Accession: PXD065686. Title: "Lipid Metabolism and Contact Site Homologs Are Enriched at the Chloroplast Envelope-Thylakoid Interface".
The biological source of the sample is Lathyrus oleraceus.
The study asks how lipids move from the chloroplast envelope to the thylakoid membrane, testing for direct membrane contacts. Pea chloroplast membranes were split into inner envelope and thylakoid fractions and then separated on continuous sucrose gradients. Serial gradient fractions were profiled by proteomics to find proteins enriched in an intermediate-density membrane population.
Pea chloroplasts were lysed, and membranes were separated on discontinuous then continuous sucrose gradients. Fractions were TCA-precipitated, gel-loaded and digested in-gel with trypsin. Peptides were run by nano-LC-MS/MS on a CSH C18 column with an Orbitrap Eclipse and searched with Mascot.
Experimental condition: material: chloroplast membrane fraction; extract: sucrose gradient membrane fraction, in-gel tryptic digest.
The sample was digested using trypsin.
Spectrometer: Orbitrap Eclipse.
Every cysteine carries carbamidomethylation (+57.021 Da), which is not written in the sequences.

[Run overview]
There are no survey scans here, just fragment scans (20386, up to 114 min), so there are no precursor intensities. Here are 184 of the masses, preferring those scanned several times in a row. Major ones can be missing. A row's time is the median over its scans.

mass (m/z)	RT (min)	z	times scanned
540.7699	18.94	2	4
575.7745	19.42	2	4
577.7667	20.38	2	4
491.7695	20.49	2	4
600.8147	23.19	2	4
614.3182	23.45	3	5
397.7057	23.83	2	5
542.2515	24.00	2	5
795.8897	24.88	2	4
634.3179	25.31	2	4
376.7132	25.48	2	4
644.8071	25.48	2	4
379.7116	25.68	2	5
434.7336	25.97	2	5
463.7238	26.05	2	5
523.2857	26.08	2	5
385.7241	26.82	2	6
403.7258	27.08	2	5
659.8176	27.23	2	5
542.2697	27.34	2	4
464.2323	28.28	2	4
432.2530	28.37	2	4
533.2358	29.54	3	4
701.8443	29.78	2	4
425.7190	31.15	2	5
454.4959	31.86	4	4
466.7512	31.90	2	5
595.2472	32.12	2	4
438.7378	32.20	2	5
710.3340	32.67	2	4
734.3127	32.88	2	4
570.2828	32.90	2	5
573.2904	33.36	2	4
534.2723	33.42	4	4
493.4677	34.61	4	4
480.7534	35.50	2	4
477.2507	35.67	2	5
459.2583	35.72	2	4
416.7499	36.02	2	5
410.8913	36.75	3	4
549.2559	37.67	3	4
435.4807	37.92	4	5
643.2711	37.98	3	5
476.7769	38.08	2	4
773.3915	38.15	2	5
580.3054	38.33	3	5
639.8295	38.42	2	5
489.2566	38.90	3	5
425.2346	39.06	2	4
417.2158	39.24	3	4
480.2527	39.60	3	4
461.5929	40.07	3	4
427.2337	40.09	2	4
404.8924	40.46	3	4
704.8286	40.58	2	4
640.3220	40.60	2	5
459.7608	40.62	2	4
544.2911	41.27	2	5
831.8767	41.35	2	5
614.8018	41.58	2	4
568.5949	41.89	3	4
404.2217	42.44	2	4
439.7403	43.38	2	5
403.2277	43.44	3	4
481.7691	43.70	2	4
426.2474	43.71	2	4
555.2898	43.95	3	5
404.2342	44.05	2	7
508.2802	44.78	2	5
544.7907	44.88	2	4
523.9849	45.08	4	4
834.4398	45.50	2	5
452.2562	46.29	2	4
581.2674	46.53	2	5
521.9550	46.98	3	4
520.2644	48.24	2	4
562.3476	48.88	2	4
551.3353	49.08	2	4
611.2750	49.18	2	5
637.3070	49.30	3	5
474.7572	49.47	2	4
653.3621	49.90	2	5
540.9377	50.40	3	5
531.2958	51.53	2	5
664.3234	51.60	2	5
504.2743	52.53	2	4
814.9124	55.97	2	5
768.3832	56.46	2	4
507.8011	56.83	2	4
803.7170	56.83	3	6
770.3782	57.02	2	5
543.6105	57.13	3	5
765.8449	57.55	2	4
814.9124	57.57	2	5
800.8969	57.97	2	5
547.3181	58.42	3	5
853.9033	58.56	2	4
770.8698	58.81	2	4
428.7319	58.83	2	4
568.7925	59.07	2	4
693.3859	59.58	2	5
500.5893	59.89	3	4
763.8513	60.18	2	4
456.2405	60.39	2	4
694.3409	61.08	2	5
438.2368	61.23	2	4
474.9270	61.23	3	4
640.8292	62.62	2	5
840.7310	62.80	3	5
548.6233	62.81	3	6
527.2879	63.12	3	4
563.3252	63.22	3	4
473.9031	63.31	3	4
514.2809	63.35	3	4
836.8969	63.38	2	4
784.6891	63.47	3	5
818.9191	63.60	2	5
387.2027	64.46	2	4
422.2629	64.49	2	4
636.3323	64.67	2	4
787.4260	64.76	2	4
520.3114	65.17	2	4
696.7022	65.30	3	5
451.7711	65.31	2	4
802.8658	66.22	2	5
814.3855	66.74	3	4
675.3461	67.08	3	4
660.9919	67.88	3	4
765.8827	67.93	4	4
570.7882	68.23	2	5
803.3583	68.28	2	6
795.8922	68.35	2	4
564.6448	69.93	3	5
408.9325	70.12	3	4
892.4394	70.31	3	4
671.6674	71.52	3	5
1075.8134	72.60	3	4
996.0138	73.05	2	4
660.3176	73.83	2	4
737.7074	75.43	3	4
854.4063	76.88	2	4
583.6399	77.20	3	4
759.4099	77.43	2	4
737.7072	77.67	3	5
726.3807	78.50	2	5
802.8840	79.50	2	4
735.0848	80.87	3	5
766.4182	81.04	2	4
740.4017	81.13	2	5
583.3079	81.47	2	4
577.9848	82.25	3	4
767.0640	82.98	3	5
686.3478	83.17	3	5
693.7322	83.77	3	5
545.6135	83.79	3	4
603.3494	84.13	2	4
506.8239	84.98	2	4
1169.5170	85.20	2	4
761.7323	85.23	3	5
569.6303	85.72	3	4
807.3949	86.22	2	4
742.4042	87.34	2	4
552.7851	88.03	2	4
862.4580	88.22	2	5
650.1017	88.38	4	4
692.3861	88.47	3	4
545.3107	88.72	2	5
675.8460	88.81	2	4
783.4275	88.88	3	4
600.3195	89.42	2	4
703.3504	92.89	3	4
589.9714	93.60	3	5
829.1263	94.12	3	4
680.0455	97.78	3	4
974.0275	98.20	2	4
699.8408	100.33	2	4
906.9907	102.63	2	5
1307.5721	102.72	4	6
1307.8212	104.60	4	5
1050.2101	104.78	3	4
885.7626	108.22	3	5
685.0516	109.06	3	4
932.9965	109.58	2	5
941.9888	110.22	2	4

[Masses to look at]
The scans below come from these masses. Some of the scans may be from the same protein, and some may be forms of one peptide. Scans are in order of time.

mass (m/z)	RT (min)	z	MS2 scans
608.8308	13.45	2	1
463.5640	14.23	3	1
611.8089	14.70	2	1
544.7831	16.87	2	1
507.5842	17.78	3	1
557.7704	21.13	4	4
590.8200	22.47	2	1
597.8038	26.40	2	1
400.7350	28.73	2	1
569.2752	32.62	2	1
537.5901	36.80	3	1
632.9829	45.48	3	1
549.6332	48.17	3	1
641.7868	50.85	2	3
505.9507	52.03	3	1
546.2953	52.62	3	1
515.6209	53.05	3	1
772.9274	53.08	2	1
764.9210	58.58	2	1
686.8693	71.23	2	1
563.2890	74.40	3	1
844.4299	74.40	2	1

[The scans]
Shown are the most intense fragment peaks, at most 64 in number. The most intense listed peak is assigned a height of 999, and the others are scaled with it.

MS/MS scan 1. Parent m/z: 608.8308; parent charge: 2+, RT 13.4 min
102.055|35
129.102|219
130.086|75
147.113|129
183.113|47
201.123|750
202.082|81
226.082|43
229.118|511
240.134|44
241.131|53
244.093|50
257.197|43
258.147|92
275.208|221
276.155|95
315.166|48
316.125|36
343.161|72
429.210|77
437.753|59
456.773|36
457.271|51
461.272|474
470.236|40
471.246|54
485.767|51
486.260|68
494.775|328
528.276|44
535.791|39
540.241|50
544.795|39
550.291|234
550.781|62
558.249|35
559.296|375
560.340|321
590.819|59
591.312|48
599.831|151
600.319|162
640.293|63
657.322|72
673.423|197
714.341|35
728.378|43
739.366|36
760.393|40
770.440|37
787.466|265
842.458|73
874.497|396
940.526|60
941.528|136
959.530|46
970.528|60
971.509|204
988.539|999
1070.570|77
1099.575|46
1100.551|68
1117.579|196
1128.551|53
Top candidate: VENSNLVGEKK
Assignment confidence: 0.99
Source protein: Uncharacterized protein (KIW84_064008, A0A9D4WBJ9)
Peak labels: 147.113 y1 +K; 275.208 y2 +K; 461.272 y4 +GE; 560.340 y5 +V; 673.423 y6 +L; 787.466 y7 +N; 874.497 y8 +S; 437.753 y8(2+); 988.539 y9 +N; 494.775 y9(2+); 1117.579 y10 +E; 559.296 y10(2+); 229.118 b2 +VE; 343.161 b3 +N; 657.322 b6 +SNL; 129.102 y1-18; 130.086 y1-17; 257.197 y2-18; 770.440 y7-17; 970.528 y9-18; 971.509 y9-17; 485.767 y9-18(2+); 486.260 y9-17(2+); 1099.575 y10-18; 1100.551 y10-17; 550.291 y10-18(2+); 550.781 y10-17(2+); 640.293 b6-17; 739.366 b7-17; 201.123 a2; 315.166 a3; 599.831 p-18(2+); 600.319 p-17(2+); 202.082 int NS; 226.082 int EN-18; 240.134 int EK-18; 244.093 int EN; 258.147 int EK; 316.125 int NSN; 429.210 int NSNL; 102.055 Imm-E

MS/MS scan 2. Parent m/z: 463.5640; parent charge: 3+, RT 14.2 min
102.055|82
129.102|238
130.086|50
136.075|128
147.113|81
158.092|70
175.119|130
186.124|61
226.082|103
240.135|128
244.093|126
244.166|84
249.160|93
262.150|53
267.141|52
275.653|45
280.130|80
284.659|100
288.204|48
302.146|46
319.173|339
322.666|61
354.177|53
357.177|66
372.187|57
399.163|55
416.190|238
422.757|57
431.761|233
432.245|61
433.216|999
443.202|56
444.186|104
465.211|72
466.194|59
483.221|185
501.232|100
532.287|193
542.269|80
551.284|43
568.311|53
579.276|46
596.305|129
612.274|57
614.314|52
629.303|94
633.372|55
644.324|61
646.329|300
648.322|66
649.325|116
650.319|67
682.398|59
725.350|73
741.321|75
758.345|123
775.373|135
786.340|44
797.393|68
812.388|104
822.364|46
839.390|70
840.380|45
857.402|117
Top candidate: EKNEIENVNGSR
Assignment confidence: 0.99
Source protein: Uncharacterized protein (KIW84_064008, A0A9D4WBJ9)
Peak labels: 175.119 y1 +R; 262.150 y2 +S; 319.173 y3 +G; 433.216 y4 +N; 532.287 y5 +V; 646.329 y6 +N; 775.373 y7 +E; 372.187 b3 +EKN; 501.232 b4 +E; 614.314 b5 +I; 857.402 b7 +EN; 158.092 y1-17; 302.146 y3-17; 416.190 y4-17; 629.303 y6-17; 758.345 y7-17; 240.135 b2-18; 354.177 b3-18; 483.221 b4-18; 596.305 b5-18; 725.350 b6-18; 839.390 b7-18; 840.380 b7-17; 102.055 a1; 226.082 int NE-18; 244.093 int NE; 357.177 int NEI

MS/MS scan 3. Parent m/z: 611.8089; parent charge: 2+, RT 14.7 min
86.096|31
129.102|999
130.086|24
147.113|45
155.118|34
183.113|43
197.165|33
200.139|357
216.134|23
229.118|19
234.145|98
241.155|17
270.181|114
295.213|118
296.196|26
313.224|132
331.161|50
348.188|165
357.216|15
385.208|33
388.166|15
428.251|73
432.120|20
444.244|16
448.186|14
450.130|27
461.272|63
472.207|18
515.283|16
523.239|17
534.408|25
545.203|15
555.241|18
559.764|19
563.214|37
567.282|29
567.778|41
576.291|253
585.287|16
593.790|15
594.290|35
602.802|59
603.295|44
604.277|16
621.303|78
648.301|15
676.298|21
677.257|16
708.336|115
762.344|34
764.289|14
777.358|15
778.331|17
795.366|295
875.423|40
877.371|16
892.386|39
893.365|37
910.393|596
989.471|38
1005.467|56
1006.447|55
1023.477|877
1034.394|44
Top candidate: AKLDSSCINSK
Assignment confidence: 0.99
Source protein: Uncharacterized protein (KIW84_064008, A0A9D4WBJ9)
Peak labels: 147.113 y1 +K; 234.145 y2 +S; 348.188 y3 +N; 461.272 y4 +I; 621.303 y5 +C; 708.336 y6 +S; 795.366 y7 +S; 910.393 y8 +D; 1023.477 y9 +L; 576.291 y10(2+) +K; 200.139 b2 +AK; 313.224 b3 +L; 428.251 b4 +D; 515.283 b5 +S; 762.344 b7 +SC; 875.423 b8 +I; 989.471 b9 +N; 129.102 y1-18; 130.086 y1-17; 216.134 y2-18; 331.161 y3-17; 444.244 y4-17; 604.277 y5-17; 777.358 y7-18; 892.386 y8-18; 893.365 y8-17; 1005.467 y9-18; 1006.447 y9-17; 567.282 y10-18(2+); 567.778 y10-17(2+); 183.113 b2-17; 295.213 b3-18; 296.196 b3-17; 585.287 b6-17; 602.802 p-18(2+); 603.295 p-17(2+); 229.118 int LD; 357.216 int KLD; 388.166 int CIN; 448.186 int SSCI; 450.130 int DSSC; 86.096 Imm-L/I

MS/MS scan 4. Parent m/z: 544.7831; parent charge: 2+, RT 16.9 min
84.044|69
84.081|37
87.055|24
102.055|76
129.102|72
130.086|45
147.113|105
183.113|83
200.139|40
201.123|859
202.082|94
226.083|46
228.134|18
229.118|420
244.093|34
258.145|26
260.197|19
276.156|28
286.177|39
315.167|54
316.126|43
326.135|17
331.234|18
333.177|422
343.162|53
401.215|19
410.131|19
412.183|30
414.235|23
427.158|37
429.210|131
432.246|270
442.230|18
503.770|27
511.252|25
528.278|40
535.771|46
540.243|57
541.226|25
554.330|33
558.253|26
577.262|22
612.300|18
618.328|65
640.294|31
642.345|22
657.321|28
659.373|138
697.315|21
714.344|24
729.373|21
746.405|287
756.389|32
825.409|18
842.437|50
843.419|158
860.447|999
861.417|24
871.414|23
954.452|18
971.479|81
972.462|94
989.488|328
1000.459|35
Relative to scan 1, the neutral mass is about 128.10 Da lighter. Shared peaks include that scan's b2, b3, b6 and y1. Shifted by that mass: scan 1's y4 to 333.177 (y3 here), y5 to 432.246 (y4 here), y7 to 659.373 (y6 here), y8 to 746.405 (y7 here), y9 to 860.447 (y8 here).
Top candidate: VENSNLVGEK
Assignment confidence: 0.99
Source protein: Uncharacterized protein (KIW84_064008, A0A9D4WBJ9)
Peak labels: 147.113 y1 +K; 276.156 y2 +E; 333.177 y3 +G; 432.246 y4 +V; 659.373 y6 +NL; 746.405 y7 +S; 860.447 y8 +N; 989.488 y9 +E; 229.118 b2 +VE; 343.162 b3 +N; 657.321 b6 +SNL; 756.389 b7 +V; 129.102 y1-18; 130.086 y1-17; 258.145 y2-18; 414.235 y4-18; 642.345 y6-17; 729.373 y7-17; 842.437 y8-18; 843.419 y8-17; 971.479 y9-18; 972.462 y9-17; 326.135 b3-17; 412.183 b4-18; 640.294 b6-17; 201.123 a2; 315.167 a3; 200.139 int NL-28; 202.082 int NS; 226.083 int EN-18; 228.134 int NL; 244.093 int EN; 316.126 int NSN; 429.210 int NSNL; 84.044 Imm-E-18; 84.081 Imm-K-17; 87.055 Imm-N; 102.055 Imm-E

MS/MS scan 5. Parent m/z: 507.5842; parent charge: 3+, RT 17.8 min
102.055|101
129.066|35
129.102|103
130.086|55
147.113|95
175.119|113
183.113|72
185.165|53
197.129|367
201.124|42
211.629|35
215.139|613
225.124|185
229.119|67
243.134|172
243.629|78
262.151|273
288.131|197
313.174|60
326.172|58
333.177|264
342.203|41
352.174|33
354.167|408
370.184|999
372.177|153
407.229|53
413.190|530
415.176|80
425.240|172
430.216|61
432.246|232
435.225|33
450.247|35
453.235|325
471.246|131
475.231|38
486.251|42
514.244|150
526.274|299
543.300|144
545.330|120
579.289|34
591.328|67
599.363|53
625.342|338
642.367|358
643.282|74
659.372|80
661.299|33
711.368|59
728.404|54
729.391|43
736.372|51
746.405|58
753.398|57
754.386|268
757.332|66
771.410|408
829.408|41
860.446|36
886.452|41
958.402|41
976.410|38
Against scan 4, this peptide measures about 432.18 Da heavier. The peaks in common include that scan's y1, y3, y4, y6, y7 and y8. Shifted by that mass: that scan's b2 to 661.299 (b5 here).
Top candidate: EM[Oxidation]RVENSNLVGEK
Assignment confidence: 0.99
Source protein: Uncharacterized protein (KIW84_064008, A0A9D4WBJ9)
Peak labels: 147.113 y1 +K; 333.177 y3 +GE; 432.246 y4 +V; 545.330 y5 +L; 659.372 y6 +N; 746.405 y7 +S; 860.446 y8 +N; 661.299 b5; 976.410 b8 +NSN; 129.102 y1-18; 130.086 y1-17; 415.176 b3-18; 514.244 b4-18; 643.282 b5-18; 757.332 b6-18; 958.402 b8-18; 102.055 a1; 486.251 p-64(3+)

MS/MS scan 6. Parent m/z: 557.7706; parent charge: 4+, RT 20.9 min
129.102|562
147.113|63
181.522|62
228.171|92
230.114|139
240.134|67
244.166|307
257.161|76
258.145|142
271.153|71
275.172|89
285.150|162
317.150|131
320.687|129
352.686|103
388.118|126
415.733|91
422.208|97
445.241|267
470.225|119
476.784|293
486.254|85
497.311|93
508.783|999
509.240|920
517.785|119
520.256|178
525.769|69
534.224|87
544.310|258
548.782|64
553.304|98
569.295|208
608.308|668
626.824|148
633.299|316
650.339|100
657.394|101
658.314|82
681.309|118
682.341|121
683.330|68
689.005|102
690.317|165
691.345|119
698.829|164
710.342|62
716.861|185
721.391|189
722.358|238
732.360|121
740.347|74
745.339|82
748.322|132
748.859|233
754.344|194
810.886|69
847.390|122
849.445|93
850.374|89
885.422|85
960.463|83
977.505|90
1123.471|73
Top candidate: VKEEM[Dioxidation]VDEMKQQLVSM[Oxidation]QK
Assignment confidence: 0.45
Could also be: VKEEMVDEM[Dioxidation]KQQLVSM[Oxidation]QK, probability 0.40
Localization is not certain.
Source protein: Uncharacterized protein (KIW84_064008, A0A9D4WBJ9)
Peak labels, assuming the first: 147.113 y1 +K; 275.172 y2 +Q; 422.208 y3 +M[Oxidation]; 509.240 y4 +S; 608.308 y5 +V; 721.391 y6 +L; 849.445 y7 +Q; 977.505 y8 +Q; 553.304 y9(2+) +K; 710.342 y17(3+); 228.171 b2 +VK; 486.254 b4 +EE; 1123.471 b9; 690.317 b11(2+) +KQ; 754.344 b12(2+) +Q; 810.886 b13(2+) +L; 129.102 y1-18; 257.161 y2-18; 258.145 y2-17; 445.241 y4-64; 657.394 y6-64; 352.686 y6-17(2+); 544.310 y9-18(2+); 732.360 y12-17(2+); 681.309 b11-18(2+); 745.339 b12-18(2+)

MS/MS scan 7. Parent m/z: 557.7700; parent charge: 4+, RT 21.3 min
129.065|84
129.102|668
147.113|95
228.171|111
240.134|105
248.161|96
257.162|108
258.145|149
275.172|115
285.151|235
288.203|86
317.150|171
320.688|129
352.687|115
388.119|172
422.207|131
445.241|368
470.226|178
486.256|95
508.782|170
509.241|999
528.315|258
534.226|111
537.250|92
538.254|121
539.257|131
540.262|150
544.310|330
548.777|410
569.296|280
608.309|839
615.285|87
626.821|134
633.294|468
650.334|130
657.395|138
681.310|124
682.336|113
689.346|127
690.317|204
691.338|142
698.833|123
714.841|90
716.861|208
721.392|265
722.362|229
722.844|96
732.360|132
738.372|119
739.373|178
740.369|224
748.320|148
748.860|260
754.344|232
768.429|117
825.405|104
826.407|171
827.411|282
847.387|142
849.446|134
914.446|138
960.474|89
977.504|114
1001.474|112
Top candidate: VKEEM[Dioxidation]VDEMKQQLVSM[Oxidation]QK
Assignment confidence: 0.50
Could also be: VKEEMVDEM[Dioxidation]KQQLVSM[Oxidation]QK, probability 0.30
Localization is not certain.
Source protein: Uncharacterized protein (KIW84_064008, A0A9D4WBJ9)
Peak labels, assuming the first: 147.113 y1 +K; 275.172 y2 +Q; 422.207 y3 +M[Oxidation]; 509.241 y4 +S; 608.309 y5 +V; 721.392 y6 +L; 849.446 y7 +Q; 977.504 y8 +Q; 228.171 b2 +VK; 486.256 b4 +EE; 690.317 b11(2+); 754.344 b12(2+) +Q; 129.102 y1-18; 257.162 y2-18; 258.145 y2-17; 445.241 y4-64; 544.310 y5-64; 657.395 y6-64; 352.687 y6-17(2+); 960.474 y8-17; 681.310 b11-18(2+)

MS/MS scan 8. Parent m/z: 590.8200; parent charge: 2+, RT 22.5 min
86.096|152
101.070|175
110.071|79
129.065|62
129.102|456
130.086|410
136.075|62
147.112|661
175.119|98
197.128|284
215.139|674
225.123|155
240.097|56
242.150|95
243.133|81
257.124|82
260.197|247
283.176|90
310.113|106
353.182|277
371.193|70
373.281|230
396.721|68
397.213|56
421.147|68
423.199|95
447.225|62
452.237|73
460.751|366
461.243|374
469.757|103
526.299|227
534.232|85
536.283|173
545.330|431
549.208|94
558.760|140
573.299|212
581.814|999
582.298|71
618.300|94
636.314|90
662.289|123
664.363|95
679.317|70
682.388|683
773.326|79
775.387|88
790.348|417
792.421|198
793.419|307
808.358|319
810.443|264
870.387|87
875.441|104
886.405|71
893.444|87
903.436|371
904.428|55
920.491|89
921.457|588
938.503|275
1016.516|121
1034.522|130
Top candidate: ELQQHGDLLK
Assignment confidence: 0.99
Source protein: Uncharacterized protein (KIW84_064008, A0A9D4WBJ9)
Peak labels: 147.112 y1 +K; 260.197 y2 +L; 373.281 y3 +L; 545.330 y5 +GD; 682.388 y6 +H; 810.443 y7 +Q; 938.503 y8 +Q; 469.757 y8(2+); 526.299 y9(2+) +L; 243.133 b2 +EL; 371.193 b3 +Q; 636.314 b5 +QH; 808.358 b7 +GD; 1034.522 b9 +LL; 129.102 y1-18; 130.086 y1-17; 793.419 y7-17; 396.721 y7-18(2+); 397.213 y7-17(2+); 920.491 y8-18; 460.751 y8-18(2+); 461.243 y8-17(2+); 225.123 b2-18; 353.182 b3-18; 618.300 b5-18; 790.348 b7-18; 903.436 b8-18; 1016.516 b9-18; 215.139 a2; 581.814 p-18(2+); 242.150 int LQ; 257.124 int QQ; 310.113 int HGD; 423.199 int HGDL; 86.096 Imm-L/I; 101.070 Imm-Q; 110.071 Imm-H

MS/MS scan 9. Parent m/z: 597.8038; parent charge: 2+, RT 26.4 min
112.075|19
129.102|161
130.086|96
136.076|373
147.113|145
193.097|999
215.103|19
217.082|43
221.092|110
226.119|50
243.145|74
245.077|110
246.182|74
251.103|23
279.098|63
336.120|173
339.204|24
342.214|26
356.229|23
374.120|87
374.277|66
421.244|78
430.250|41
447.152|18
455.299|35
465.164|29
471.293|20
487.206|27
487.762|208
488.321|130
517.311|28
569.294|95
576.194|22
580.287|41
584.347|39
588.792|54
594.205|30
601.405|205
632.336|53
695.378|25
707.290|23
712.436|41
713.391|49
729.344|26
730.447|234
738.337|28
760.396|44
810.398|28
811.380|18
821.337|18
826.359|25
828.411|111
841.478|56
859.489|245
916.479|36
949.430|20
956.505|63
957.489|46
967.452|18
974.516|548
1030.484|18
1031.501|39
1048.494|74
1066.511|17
Top candidate: GYDEELNKVK
Assignment confidence: 0.99
Source protein: Uncharacterized protein (KIW84_064008, A0A9D4WBJ9)
Peak labels: 147.113 y1 +K; 246.182 y2 +V; 374.277 y3 +K; 488.321 y4 +N; 601.405 y5 +L; 730.447 y6 +E; 859.489 y7 +E; 430.250 y7(2+); 974.516 y8 +D; 487.762 y8(2+); 569.294 y9(2+) +Y; 221.092 b2 +GY; 336.120 b3 +D; 465.164 b4 +E; 594.205 b5 +E; 707.290 b6 +L; 821.337 b7 +N; 949.430 b8 +K; 1048.494 b9 +V; 129.102 y1-18; 130.086 y1-17; 471.293 y4-17; 712.436 y6-18; 841.478 y7-18; 421.244 y7-18(2+); 956.505 y8-18; 957.489 y8-17; 447.152 b4-18; 576.194 b5-18; 1030.484 b9-18; 193.097 a2; 217.082 int DE-28; 243.145 int NK; 245.077 int DE; 251.103 int YD-28; 279.098 int YD; 342.214 int NKV; 356.229 int LNK; 374.120 int DEE; 455.299 int LNKV; 487.206 int DEEL; 136.076 Imm-Y

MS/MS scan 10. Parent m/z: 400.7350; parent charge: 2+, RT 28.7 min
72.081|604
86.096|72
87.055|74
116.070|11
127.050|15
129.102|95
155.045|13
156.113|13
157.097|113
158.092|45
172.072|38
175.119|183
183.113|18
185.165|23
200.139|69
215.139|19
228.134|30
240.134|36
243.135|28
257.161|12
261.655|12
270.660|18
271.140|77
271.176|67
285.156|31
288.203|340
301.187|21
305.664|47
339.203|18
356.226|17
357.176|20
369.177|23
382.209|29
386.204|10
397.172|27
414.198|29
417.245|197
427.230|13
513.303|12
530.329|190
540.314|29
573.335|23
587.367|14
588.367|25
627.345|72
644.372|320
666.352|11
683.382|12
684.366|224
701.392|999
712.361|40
Top candidate: VGNLELR
Assignment confidence: 0.99
Source protein: Uncharacterized protein (KIW84_064008, A0A9D4WBJ9)
Peak labels: 175.119 y1 +R; 288.203 y2 +L; 417.245 y3 +E; 530.329 y4 +L; 644.372 y5 +N; 701.392 y6 +G; 157.097 b2 +VG; 271.140 b3 +N; 158.092 y1-17; 271.176 y2-17; 513.303 y4-17; 627.345 y5-17; 683.382 y6-18; 684.366 y6-17; 129.102 a2; 172.072 int GN; 200.139 int NL-28; 215.139 int LE-28; 228.134 int NL; 243.135 int LE; 285.156 int GNL; 357.176 int NLE; 414.198 int GNLE; 72.081 Imm-V; 86.096 Imm-L/I; 87.055 Imm-N

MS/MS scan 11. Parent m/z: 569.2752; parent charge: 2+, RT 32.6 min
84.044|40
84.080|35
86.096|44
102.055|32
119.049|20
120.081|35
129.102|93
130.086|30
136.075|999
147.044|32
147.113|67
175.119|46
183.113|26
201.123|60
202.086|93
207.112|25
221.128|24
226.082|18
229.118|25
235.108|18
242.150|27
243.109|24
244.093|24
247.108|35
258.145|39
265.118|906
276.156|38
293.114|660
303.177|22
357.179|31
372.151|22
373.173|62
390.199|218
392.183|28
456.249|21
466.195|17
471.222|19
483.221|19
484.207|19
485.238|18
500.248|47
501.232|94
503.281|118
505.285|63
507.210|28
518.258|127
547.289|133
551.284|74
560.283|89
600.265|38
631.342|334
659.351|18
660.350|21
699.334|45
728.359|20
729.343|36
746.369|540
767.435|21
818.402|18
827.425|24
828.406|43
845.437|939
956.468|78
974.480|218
Top candidate: YEVDLQNEK
Assignment confidence: 0.99
Source protein: Uncharacterized protein (KIW84_064008, A0A9D4WBJ9)
Peak labels: 147.113 y1 +K; 276.156 y2 +E; 390.199 y3 +N; 518.258 y4 +Q; 631.342 y5 +L; 746.369 y6 +D; 845.437 y7 +V; 974.480 y8 +E; 293.114 b2 +YE; 392.183 b3 +V; 507.210 b4 +D; 129.102 y1-18; 130.086 y1-17; 258.145 y2-18; 373.173 y3-17; 500.248 y4-18; 501.232 y4-17; 728.359 y6-18; 729.343 y6-17; 827.425 y7-18; 828.406 y7-17; 956.468 y8-18; 265.118 a2; 201.123 int EV-28; 226.082 int NE-18; 229.118 int EV; 242.150 int LQ; 243.109 int QN; 244.093 int NE; 357.179 int DLQ; 372.151 int QNE; 456.249 int VDLQ; 471.222 int DLQN; 485.238 int LQNE; 84.044 Imm-E-18; 84.080 Imm-K-17; 86.096 Imm-L/I; 102.055 Imm-E; 136.075 Imm-Y

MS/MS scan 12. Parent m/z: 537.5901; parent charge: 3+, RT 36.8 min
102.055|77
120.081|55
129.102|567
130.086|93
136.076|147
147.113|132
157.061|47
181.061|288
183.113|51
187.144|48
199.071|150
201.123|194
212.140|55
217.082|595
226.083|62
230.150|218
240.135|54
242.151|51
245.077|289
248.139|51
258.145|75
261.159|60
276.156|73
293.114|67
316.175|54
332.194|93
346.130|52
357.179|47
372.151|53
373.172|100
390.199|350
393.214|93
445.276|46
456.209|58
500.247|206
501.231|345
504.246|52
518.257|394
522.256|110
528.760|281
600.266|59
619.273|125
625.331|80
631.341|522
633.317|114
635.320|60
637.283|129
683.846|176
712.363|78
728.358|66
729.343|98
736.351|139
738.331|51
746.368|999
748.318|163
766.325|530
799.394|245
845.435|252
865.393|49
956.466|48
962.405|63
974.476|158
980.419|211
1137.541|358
Relative to scan 11, this peptide measures about 473.21 Da heavier. Recurring here: that scan's y1, y2, y3, y4, y5, y6, y7 and y8. Moved by the same mass: scan 11's b2 to 766.325 (b6 here), b3 to 865.393 (b7 here), b4 to 980.419 (b8 here).
Top candidate: DETKYEVDLQNEK
Assignment confidence: 0.99
Source protein: Uncharacterized protein (KIW84_064008, A0A9D4WBJ9)
Peak labels: 147.113 y1 +K; 276.156 y2 +E; 390.199 y3 +N; 518.257 y4 +Q; 631.341 y5 +L; 316.175 y5(2+); 746.368 y6 +D; 845.435 y7 +V; 974.476 y8 +E; 1137.541 y9 +Y; 633.317 y10(2+) +K; 683.846 y11(2+) +T; 245.077 b2 +DE; 637.283 b5 +TKY; 766.325 b6 +E; 865.393 b7 +V; 980.419 b8 +D; 129.102 y1-18; 130.086 y1-17; 258.145 y2-18; 373.172 y3-17; 500.247 y4-18; 501.231 y4-17; 728.358 y6-18; 729.343 y6-17; 956.466 y8-18; 456.209 b4-18; 619.273 b5-18; 748.318 b6-18; 962.405 b8-18; 217.082 a2; 738.331 a6; 212.140 int TK-18; 230.150 int TK; 242.151 int LQ; 293.114 int YE; 357.179 int DLQ; 372.151 int QNE; 393.214 int TKY; 522.256 int ETKY; 102.055 Imm-E; 136.076 Imm-Y

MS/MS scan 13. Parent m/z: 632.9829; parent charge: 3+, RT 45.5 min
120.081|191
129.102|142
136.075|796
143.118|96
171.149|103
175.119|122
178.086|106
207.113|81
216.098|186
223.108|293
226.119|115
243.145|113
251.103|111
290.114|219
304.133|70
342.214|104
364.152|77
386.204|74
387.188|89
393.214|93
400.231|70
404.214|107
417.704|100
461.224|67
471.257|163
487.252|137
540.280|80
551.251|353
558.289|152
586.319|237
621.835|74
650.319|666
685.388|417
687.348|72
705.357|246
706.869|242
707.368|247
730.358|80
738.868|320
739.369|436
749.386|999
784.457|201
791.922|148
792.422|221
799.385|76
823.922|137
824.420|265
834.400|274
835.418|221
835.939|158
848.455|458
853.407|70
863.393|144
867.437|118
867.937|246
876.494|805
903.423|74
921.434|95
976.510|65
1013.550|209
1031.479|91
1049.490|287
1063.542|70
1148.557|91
Top candidate: NKVESFESQVVVM[Oxidation]QEK
Assignment confidence: 0.99
Source protein: Uncharacterized protein (KIW84_064008, A0A9D4WBJ9)
Peak labels: 404.214 y3 +QEK; 551.251 y4 +M[Oxidation]; 650.319 y5 +V; 749.386 y6 +V; 848.455 y7 +V; 976.510 y8 +Q; 1063.542 y9 +S; 243.145 b2 +NK; 342.214 b3 +V; 471.257 b4 +E; 558.289 b5 +S; 705.357 b6 +F; 834.400 b7 +E; 417.704 b7(2+); 921.434 b8 +S; 461.224 b8(2+); 1049.490 b9 +Q; 1148.557 b10 +V; 129.102 y1-18; 386.204 y3-18; 387.188 y3-17; 487.252 y4-64; 586.319 y5-64; 685.388 y6-64; 784.457 y7-64; 226.119 b2-17; 540.280 b5-18; 687.348 b6-18; 903.423 b8-18; 1031.479 b9-18; 216.098 int SQ; 364.152 int ESF; 120.081 Imm-F

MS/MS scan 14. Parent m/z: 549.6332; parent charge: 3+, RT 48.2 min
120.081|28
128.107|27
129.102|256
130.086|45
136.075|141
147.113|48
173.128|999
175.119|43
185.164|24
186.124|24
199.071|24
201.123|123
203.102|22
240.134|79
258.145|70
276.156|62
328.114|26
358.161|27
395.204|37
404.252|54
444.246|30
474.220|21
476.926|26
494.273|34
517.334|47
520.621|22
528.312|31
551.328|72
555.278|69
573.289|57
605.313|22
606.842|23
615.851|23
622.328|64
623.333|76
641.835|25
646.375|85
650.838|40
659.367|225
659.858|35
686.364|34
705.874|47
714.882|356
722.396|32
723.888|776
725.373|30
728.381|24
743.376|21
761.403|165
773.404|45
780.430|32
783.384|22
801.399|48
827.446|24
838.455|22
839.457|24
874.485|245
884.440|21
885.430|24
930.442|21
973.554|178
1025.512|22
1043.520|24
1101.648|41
Top candidate: SIESEKVIDELKEK
Assignment confidence: 0.99
Source protein: Uncharacterized protein (KIW84_064008, A0A9D4WBJ9)
Peak labels: 147.113 y1 +K; 276.156 y2 +E; 404.252 y3 +K; 517.334 y4 +L; 646.375 y5 +E; 761.403 y6 +D; 874.485 y7 +I; 973.554 y8 +V; 1101.648 y9 +K; 551.328 y9(2+); 615.851 y10(2+) +E; 659.367 y11(2+) +S; 723.888 y12(2+) +E; 780.430 y13(2+) +I; 520.621 y13(3+); 201.123 b2 +SI; 773.404 b7; 622.328 b11(2+); 129.102 y1-18; 130.086 y1-17; 258.145 y2-18; 606.842 y10-18(2+); 714.882 y12-18(2+); 173.128 a2; 358.161 int IDE; 444.246 int SEKV; 474.220 int ESEK

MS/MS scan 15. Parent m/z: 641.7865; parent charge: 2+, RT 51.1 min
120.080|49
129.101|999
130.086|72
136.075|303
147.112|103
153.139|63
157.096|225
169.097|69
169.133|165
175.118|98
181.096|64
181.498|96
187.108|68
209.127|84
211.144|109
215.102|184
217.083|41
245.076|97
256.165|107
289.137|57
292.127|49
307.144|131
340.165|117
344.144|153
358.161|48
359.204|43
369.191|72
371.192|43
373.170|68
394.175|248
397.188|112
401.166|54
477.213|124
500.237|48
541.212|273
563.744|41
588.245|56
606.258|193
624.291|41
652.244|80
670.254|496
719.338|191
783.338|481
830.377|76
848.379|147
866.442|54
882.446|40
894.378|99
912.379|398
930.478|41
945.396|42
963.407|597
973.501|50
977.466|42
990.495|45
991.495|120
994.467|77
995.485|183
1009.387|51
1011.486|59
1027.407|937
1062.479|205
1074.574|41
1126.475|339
Top candidate: GVVDELEM[Oxidation]SCK
Assignment confidence: 0.99
Source protein: Uncharacterized protein (KIW84_064008, A0A9D4WBJ9)
Peak labels: 147.112 y1 +K; 307.144 y2 +C; 394.175 y3 +S; 541.212 y4 +M[Oxidation]; 670.254 y5 +E; 783.338 y6 +L; 912.379 y7 +E; 1027.407 y8 +D; 1126.475 y9 +V; 563.744 y9(2+); 157.096 b2 +GV; 256.165 b3 +V; 371.192 b4 +D; 500.237 b5 +E; 130.086 y1-17; 477.213 y4-64; 606.258 y5-64; 652.244 y5-18; 719.338 y6-64; 848.379 y7-64; 894.378 y7-18; 963.407 y8-64; 1009.387 y8-18; 1062.479 y9-64; 129.101 a2; 187.108 int VD-28; 215.102 int VD; 217.083 int DE-28; 245.076 int DE; 344.144 int VDE; 358.161 int DEL

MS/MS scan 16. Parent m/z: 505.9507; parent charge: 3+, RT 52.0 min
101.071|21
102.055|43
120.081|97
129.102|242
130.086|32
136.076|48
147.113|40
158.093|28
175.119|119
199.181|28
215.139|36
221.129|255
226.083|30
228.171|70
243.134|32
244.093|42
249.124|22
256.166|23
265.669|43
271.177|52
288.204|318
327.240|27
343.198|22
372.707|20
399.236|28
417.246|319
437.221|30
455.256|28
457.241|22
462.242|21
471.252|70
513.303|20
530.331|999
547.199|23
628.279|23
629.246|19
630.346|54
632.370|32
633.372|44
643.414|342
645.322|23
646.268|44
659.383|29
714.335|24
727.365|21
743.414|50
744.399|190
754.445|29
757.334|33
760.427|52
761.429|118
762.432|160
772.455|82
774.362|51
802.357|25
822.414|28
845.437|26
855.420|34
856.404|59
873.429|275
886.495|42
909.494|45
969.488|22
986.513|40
Top candidate: VKVSSENEIIELR
Assignment confidence: 0.90
Could also be: KVVSSENEIIELR, probability 0.10
These differ by one swap of neighbours.
Source protein: Uncharacterized protein (KIW84_064008, A0A9D4WBJ9)
Peak labels, assuming the first: 175.119 y1 +R; 288.204 y2 +L; 417.246 y3 +E; 530.331 y4 +I; 265.669 y4(2+); 643.414 y5 +I; 772.455 y6 +E; 886.495 y7 +N; 228.171 b2 +VK; 327.240 b3 +V; 630.346 b6 +SSE; 873.429 b8 +NE; 437.221 b8(2+); 986.513 b9 +I; 158.093 y1-17; 271.177 y2-17; 399.236 y3-18; 513.303 y4-17; 754.445 y6-18; 727.365 b7-17; 855.420 b8-18; 856.404 b8-17; 969.488 b9-17; 845.437 a8; 215.139 int EI-28; 226.083 int EN-18; 243.134 int EI; 244.093 int EN; 102.055 Imm-E

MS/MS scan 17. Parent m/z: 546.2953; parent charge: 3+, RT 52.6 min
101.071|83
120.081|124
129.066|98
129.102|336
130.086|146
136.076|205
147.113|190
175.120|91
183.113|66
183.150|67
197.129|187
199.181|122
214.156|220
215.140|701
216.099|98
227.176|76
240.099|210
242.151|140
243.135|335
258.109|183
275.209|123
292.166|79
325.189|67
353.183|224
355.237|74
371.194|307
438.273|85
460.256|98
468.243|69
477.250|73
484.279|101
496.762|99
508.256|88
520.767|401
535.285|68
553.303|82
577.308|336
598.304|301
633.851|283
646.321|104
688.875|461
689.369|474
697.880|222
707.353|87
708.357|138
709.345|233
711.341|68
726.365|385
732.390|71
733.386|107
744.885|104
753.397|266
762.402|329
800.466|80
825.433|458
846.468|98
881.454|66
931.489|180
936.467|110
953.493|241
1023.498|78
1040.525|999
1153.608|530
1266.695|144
Top candidate: IEQLLSQVQCYKK
Assignment confidence: 0.99
Source protein: Uncharacterized protein (KIW84_064008, A0A9D4WBJ9)
Peak labels: 147.113 y1 +K; 275.209 y2 +K; 438.273 y3 +Y; 598.304 y4 +C; 726.365 y5 +Q; 825.433 y6 +V; 953.493 y7 +Q; 477.250 y7(2+); 1040.525 y8 +S; 520.767 y8(2+); 1153.608 y9 +L; 577.308 y9(2+); 1266.695 y10 +L; 633.851 y10(2+); 697.880 y11(2+) +Q; 762.402 y12(2+) +E; 243.135 b2 +IE; 371.194 b3 +Q; 484.279 b4 +L; 129.102 y1-18; 130.086 y1-17; 936.467 y7-17; 1023.498 y8-17; 688.875 y11-18(2+); 689.369 y11-17(2+); 753.397 y12-18(2+); 353.183 b3-18; 215.140 a2; 199.181 int LL-28; 214.156 int QL-28; 216.099 int SQ; 227.176 int LL; 240.099 int EQ-18; 242.151 int QL; 258.109 int EQ; 292.166 int YK; 355.237 int QLL; 101.071 Imm-Q; 136.076 Imm-Y

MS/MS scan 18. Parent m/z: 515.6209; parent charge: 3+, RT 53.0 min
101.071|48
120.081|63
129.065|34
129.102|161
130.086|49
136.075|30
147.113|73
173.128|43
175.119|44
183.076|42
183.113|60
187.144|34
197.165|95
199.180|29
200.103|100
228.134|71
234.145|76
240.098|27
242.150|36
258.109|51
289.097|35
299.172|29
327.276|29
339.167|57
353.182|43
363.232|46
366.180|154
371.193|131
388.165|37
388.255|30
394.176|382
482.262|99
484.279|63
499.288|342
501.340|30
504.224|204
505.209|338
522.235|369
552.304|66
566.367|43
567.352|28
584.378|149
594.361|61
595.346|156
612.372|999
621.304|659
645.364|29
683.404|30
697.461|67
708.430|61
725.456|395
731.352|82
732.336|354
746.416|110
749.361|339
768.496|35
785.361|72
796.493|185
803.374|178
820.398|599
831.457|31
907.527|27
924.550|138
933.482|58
Top candidate: KIEQLLAQVQCSK
Assignment confidence: 0.99
Source protein: Uncharacterized protein (KIW84_064008, A0A9D4WBJ9)
Peak labels: 147.113 y1 +K; 234.145 y2 +S; 394.176 y3 +C; 522.235 y4 +Q; 621.304 y5 +V; 749.361 y6 +Q; 820.398 y7 +A; 933.482 y8 +L; 499.288 b4; 612.372 b5 +L; 725.456 b6 +L; 363.232 b6(2+); 796.493 b7 +A; 924.550 b8 +Q; 129.102 y1-18; 130.086 y1-17; 504.224 y4-18; 505.209 y4-17; 731.352 y6-18; 732.336 y6-17; 366.180 y6-18(2+); 803.374 y7-17; 482.262 b4-17; 594.361 b5-18; 595.346 b5-17; 708.430 b6-17; 907.527 b8-17; 584.378 a5; 697.461 a6; 768.496 a7; 200.103 int AQ; 228.134 int QV; 240.098 int EQ-18; 242.150 int QL; 258.109 int EQ; 289.097 int QC; 299.172 int AQV; 353.182 int IEQ-18; 371.193 int IEQ; 388.165 int VQC; 484.279 int IEQL; 101.071 Imm-Q

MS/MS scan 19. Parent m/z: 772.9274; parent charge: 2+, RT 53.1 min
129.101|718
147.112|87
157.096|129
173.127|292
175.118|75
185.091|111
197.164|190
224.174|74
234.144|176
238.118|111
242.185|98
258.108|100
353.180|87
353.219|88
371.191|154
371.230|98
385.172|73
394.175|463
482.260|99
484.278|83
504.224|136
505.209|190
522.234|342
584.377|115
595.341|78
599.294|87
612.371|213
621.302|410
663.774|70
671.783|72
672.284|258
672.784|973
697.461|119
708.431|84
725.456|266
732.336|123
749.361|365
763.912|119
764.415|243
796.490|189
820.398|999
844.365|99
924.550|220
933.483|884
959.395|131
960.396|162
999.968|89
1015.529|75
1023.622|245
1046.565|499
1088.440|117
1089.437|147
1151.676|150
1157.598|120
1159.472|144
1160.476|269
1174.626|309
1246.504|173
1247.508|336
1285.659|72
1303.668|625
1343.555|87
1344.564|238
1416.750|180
Same neutral mass as scan 18, in a different charge state and at about the same time. The peaks in common include scan 18's y1, y2, y3, y4, y5, y6, y7 and y8.
Top candidate: KIEQLLAQVQCSK
Assignment confidence: 0.99
Source protein: Uncharacterized protein (KIW84_064008, A0A9D4WBJ9)
Peak labels: 147.112 y1 +K; 234.144 y2 +S; 394.175 y3 +C; 522.234 y4 +Q; 621.302 y5 +V; 749.361 y6 +Q; 820.398 y7 +A; 933.483 y8 +L; 1046.565 y9 +L; 1174.626 y10 +Q; 1303.668 y11 +E; 1416.750 y12 +I; 242.185 b2 +KI; 371.230 b3 +E; 612.371 b5 +QL; 725.456 b6 +L; 796.490 b7 +A; 924.550 b8 +Q; 1023.622 b9 +V; 1151.676 b10 +Q; 129.101 y1-18; 504.224 y4-18; 505.209 y4-17; 732.336 y6-17; 1157.598 y10-17; 1285.659 y11-18; 224.174 b2-18; 353.219 b3-18; 482.260 b4-17; 595.341 b5-17; 708.431 b6-17; 584.377 a5; 697.461 a6; 764.415 p-17(2+); 258.108 int EQ; 353.180 int IEQ-18; 371.191 int IEQ; 484.278 int IEQL

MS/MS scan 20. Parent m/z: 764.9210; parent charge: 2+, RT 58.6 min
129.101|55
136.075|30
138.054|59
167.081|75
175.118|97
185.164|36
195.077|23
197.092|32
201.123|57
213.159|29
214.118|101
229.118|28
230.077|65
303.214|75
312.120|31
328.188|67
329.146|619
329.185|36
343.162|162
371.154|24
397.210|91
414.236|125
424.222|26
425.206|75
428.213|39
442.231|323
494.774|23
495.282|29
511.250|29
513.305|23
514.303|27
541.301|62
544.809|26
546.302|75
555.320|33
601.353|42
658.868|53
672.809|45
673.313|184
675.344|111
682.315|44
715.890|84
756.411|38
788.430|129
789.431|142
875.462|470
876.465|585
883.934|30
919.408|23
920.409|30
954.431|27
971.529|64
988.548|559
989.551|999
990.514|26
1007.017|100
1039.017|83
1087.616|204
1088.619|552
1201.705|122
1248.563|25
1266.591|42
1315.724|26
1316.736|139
Top candidate: VNDLVLSLENEKR
Assignment confidence: 0.99
Source protein: Uncharacterized protein (KIW84_064008, A0A9D4WBJ9)
Peak labels: 175.118 y1 +R; 303.214 y2 +K; 546.302 y4 +NE; 675.344 y5 +E; 788.430 y6 +L; 875.462 y7 +S; 988.548 y8 +L; 494.774 y8(2+); 1087.616 y9 +V; 1315.724 y11 +DL; 214.118 b2 +VN; 329.146 b3 +D; 442.231 b4 +L; 541.301 b5 +V; 971.529 y8-17; 197.092 b2-17; 312.120 b3-17; 424.222 b4-18; 425.206 b4-17; 414.236 a4; 513.305 a5; 756.411 p-17(2+); 185.164 int LV-28; 201.123 int LS; 213.159 int LV; 229.118 int DL; 230.077 int ND; 328.188 int DLV; 343.162 int NDL

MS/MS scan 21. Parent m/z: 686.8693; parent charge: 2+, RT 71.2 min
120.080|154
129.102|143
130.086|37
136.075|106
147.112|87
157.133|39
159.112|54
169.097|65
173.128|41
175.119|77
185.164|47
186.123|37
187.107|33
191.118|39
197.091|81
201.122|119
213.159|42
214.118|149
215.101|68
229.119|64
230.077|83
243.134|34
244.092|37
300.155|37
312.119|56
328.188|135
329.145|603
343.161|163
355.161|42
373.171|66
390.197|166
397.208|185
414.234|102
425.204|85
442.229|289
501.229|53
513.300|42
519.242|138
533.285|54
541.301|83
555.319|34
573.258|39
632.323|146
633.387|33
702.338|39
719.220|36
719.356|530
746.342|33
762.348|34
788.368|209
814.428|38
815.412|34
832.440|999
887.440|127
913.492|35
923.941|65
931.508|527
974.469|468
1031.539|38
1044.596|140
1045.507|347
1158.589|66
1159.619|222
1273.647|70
Against scan 20, this peptide measures about 156.10 Da lighter. Recurring here: that scan's b2, b3, b4 and b5. Moved by the same mass: that scan's y2 to 147.112 (y1 here), y4 to 390.197 (y3 here), y5 to 519.242 (y4 here), y6 to 632.323 (y5 here), y7 to 719.356 (y6 here).
Top candidate: VNDLVLSLENEK
Assignment confidence: 0.99
Source protein: Uncharacterized protein (KIW84_064008, A0A9D4WBJ9)
Peak labels: 147.112 y1 +K; 390.197 y3 +NE; 519.242 y4 +E; 632.323 y5 +L; 719.356 y6 +S; 832.440 y7 +L; 931.508 y8 +V; 1044.596 y9 +L; 1159.619 y10 +D; 214.118 b2 +VN; 329.145 b3 +D; 442.229 b4 +L; 541.301 b5 +V; 129.102 y1-18; 130.086 y1-17; 373.171 y3-17; 501.229 y4-18; 814.428 y7-18; 815.412 y7-17; 913.492 y8-18; 197.091 b2-17; 312.119 b3-17; 425.204 b4-17; 186.123 a2; 414.234 a4; 513.300 a5; 173.128 int LS-28; 185.164 int LV-28; 201.122 int LS; 213.159 int LV; 229.119 int DL; 230.077 int ND; 243.134 int LE; 244.092 int EN; 328.188 int DLV; 343.161 int NDL

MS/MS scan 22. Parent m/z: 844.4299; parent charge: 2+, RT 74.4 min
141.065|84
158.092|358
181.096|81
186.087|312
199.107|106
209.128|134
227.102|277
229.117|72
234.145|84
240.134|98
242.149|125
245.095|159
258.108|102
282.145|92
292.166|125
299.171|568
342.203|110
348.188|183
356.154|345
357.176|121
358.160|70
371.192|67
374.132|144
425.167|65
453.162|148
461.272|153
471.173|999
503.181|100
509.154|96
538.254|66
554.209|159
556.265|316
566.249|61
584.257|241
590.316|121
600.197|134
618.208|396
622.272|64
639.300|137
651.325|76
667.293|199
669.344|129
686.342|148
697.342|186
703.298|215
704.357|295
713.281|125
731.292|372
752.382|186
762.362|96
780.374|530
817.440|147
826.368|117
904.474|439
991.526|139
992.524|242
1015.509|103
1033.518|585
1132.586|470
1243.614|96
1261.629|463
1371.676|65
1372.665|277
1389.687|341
Top candidate: NAIQEVESLNELNSK
Assignment confidence: 0.99
Source protein: Uncharacterized protein (KIW84_064008, A0A9D4WBJ9)
Peak labels: 234.145 y2 +SK; 348.188 y3 +N; 461.272 y4 +L; 590.316 y5 +E; 704.357 y6 +N; 817.440 y7 +L; 904.474 y8 +S; 1033.518 y9 +E; 1132.586 y10 +V; 1261.629 y11 +E; 1389.687 y12 +Q; 186.087 b2 +NA; 299.171 b3 +I; 686.342 y6-18; 1015.509 y9-18; 1243.614 y11-18; 1371.676 y12-18; 1372.665 y12-17; 282.145 b3-17; 158.092 a2; 229.117 int EV; 242.149 int IQ; 258.108 int QE; 357.176 int QEV; 358.160 int EVE; 371.192 int IQE

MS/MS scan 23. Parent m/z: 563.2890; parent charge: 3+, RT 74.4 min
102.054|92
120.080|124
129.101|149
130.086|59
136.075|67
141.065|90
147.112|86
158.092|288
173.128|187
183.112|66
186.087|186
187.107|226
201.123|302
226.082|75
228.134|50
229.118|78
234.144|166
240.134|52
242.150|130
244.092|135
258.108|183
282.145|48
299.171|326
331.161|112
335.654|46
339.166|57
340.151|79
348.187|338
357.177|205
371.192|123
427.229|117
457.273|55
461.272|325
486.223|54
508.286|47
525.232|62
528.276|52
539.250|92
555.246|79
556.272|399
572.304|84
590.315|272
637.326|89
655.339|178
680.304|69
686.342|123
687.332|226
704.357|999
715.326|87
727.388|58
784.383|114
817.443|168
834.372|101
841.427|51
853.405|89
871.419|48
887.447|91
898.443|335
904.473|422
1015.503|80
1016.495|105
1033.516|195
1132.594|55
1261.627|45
Same neutral mass as scan 22, in a different charge state and at about the same time. Recurring here: that scan's y4, y5, y6, y7, y8, y9, y10 and y11.
Top candidate: NAIQEVESLNELNSK
Assignment confidence: 0.99
Source protein: Uncharacterized protein (KIW84_064008, A0A9D4WBJ9)
Peak labels: 147.112 y1 +K; 234.144 y2 +S; 348.187 y3 +N; 461.272 y4 +L; 590.315 y5 +E; 704.357 y6 +N; 817.443 y7 +L; 904.473 y8 +S; 1033.516 y9 +E; 1132.594 y10 +V; 1261.627 y11 +E; 186.087 b2 +NA; 299.171 b3 +I; 427.229 b4 +Q; 556.272 b5 +E; 655.339 b6 +V; 784.383 b7 +E; 871.419 b8 +S; 129.101 y1-18; 130.086 y1-17; 331.161 y3-17; 572.304 y5-18; 686.342 y6-18; 687.332 y6-17; 887.447 y8-17; 1015.503 y9-18; 1016.495 y9-17; 282.145 b3-17; 539.250 b5-17; 637.326 b6-18; 853.405 b8-18; 158.092 a2; 528.276 a5; 173.128 int SL-28; 183.112 int SL-18; 201.123 int SL; 226.082 int NE-18; 228.134 int LN; 229.118 int EV; 242.150 int IQ; 244.092 int NE; 258.108 int QE; 339.166 int QEV-18; 357.177 int QEV; 371.192 int IQE; 486.223 int QEVE; 102.054 Imm-E

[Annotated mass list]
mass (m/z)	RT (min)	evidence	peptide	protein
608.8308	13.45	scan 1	VENSNLVGEKK	Uncharacterized protein (A0A9D4WBJ9)
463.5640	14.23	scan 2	EKNEIENVNGSR	Uncharacterized protein (A0A9D4WBJ9)
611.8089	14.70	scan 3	AKLDSSCINSK	Uncharacterized protein (A0A9D4WBJ9)
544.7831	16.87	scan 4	VENSNLVGEK	Uncharacterized protein (A0A9D4WBJ9)
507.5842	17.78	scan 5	EM[Oxidation]RVENSNLVGEK	Uncharacterized protein (A0A9D4WBJ9)
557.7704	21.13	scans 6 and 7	VKEEM[Dioxidation]VDEMKQQLVSM[Oxidation]QK (site uncertain)	Uncharacterized protein (A0A9D4WBJ9)
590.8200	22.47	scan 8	ELQQHGDLLK	Uncharacterized protein (A0A9D4WBJ9)
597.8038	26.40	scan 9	GYDEELNKVK	Uncharacterized protein (A0A9D4WBJ9)
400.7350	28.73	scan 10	VGNLELR	Uncharacterized protein (A0A9D4WBJ9)
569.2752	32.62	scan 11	YEVDLQNEK	Uncharacterized protein (A0A9D4WBJ9)
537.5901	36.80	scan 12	DETKYEVDLQNEK	Uncharacterized protein (A0A9D4WBJ9)
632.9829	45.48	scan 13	NKVESFESQVVVM[Oxidation]QEK	Uncharacterized protein (A0A9D4WBJ9)
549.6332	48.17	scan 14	SIESEKVIDELKEK	Uncharacterized protein (A0A9D4WBJ9)
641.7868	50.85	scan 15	GVVDELEM[Oxidation]SCK	Uncharacterized protein (A0A9D4WBJ9)
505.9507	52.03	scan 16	VKVSSENEIIELR	Uncharacterized protein (A0A9D4WBJ9)
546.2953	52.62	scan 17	IEQLLSQVQCYKK	Uncharacterized protein (A0A9D4WBJ9)
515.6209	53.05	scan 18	KIEQLLAQVQCSK	Uncharacterized protein (A0A9D4WBJ9)
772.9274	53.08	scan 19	KIEQLLAQVQCSK	Uncharacterized protein (A0A9D4WBJ9)
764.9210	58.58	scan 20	VNDLVLSLENEKR	Uncharacterized protein (A0A9D4WBJ9)
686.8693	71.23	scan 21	VNDLVLSLENEK	Uncharacterized protein (A0A9D4WBJ9)
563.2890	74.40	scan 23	NAIQEVESLNELNSK	Uncharacterized protein (A0A9D4WBJ9)
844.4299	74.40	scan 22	NAIQEVESLNELNSK	Uncharacterized protein (A0A9D4WBJ9)

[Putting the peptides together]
- Scans 1, 2, 3, 4, 5, 6, 7, 8, 9, 10, 11, 12, 13, 14, 15, 16, 17, 18, 19, 20, 21, 22 and 23: 20 peptides of Uncharacterized protein (KIW84_064008, A0A9D4WBJ9). These scans cover residues 108-133, 170-183, 190-201, 211-220, 249-262, 309-321, 329-339, 357-371, 378-406, 421-430, 442-454, 478-484, 574-584 and 635-652 of its 686 residues.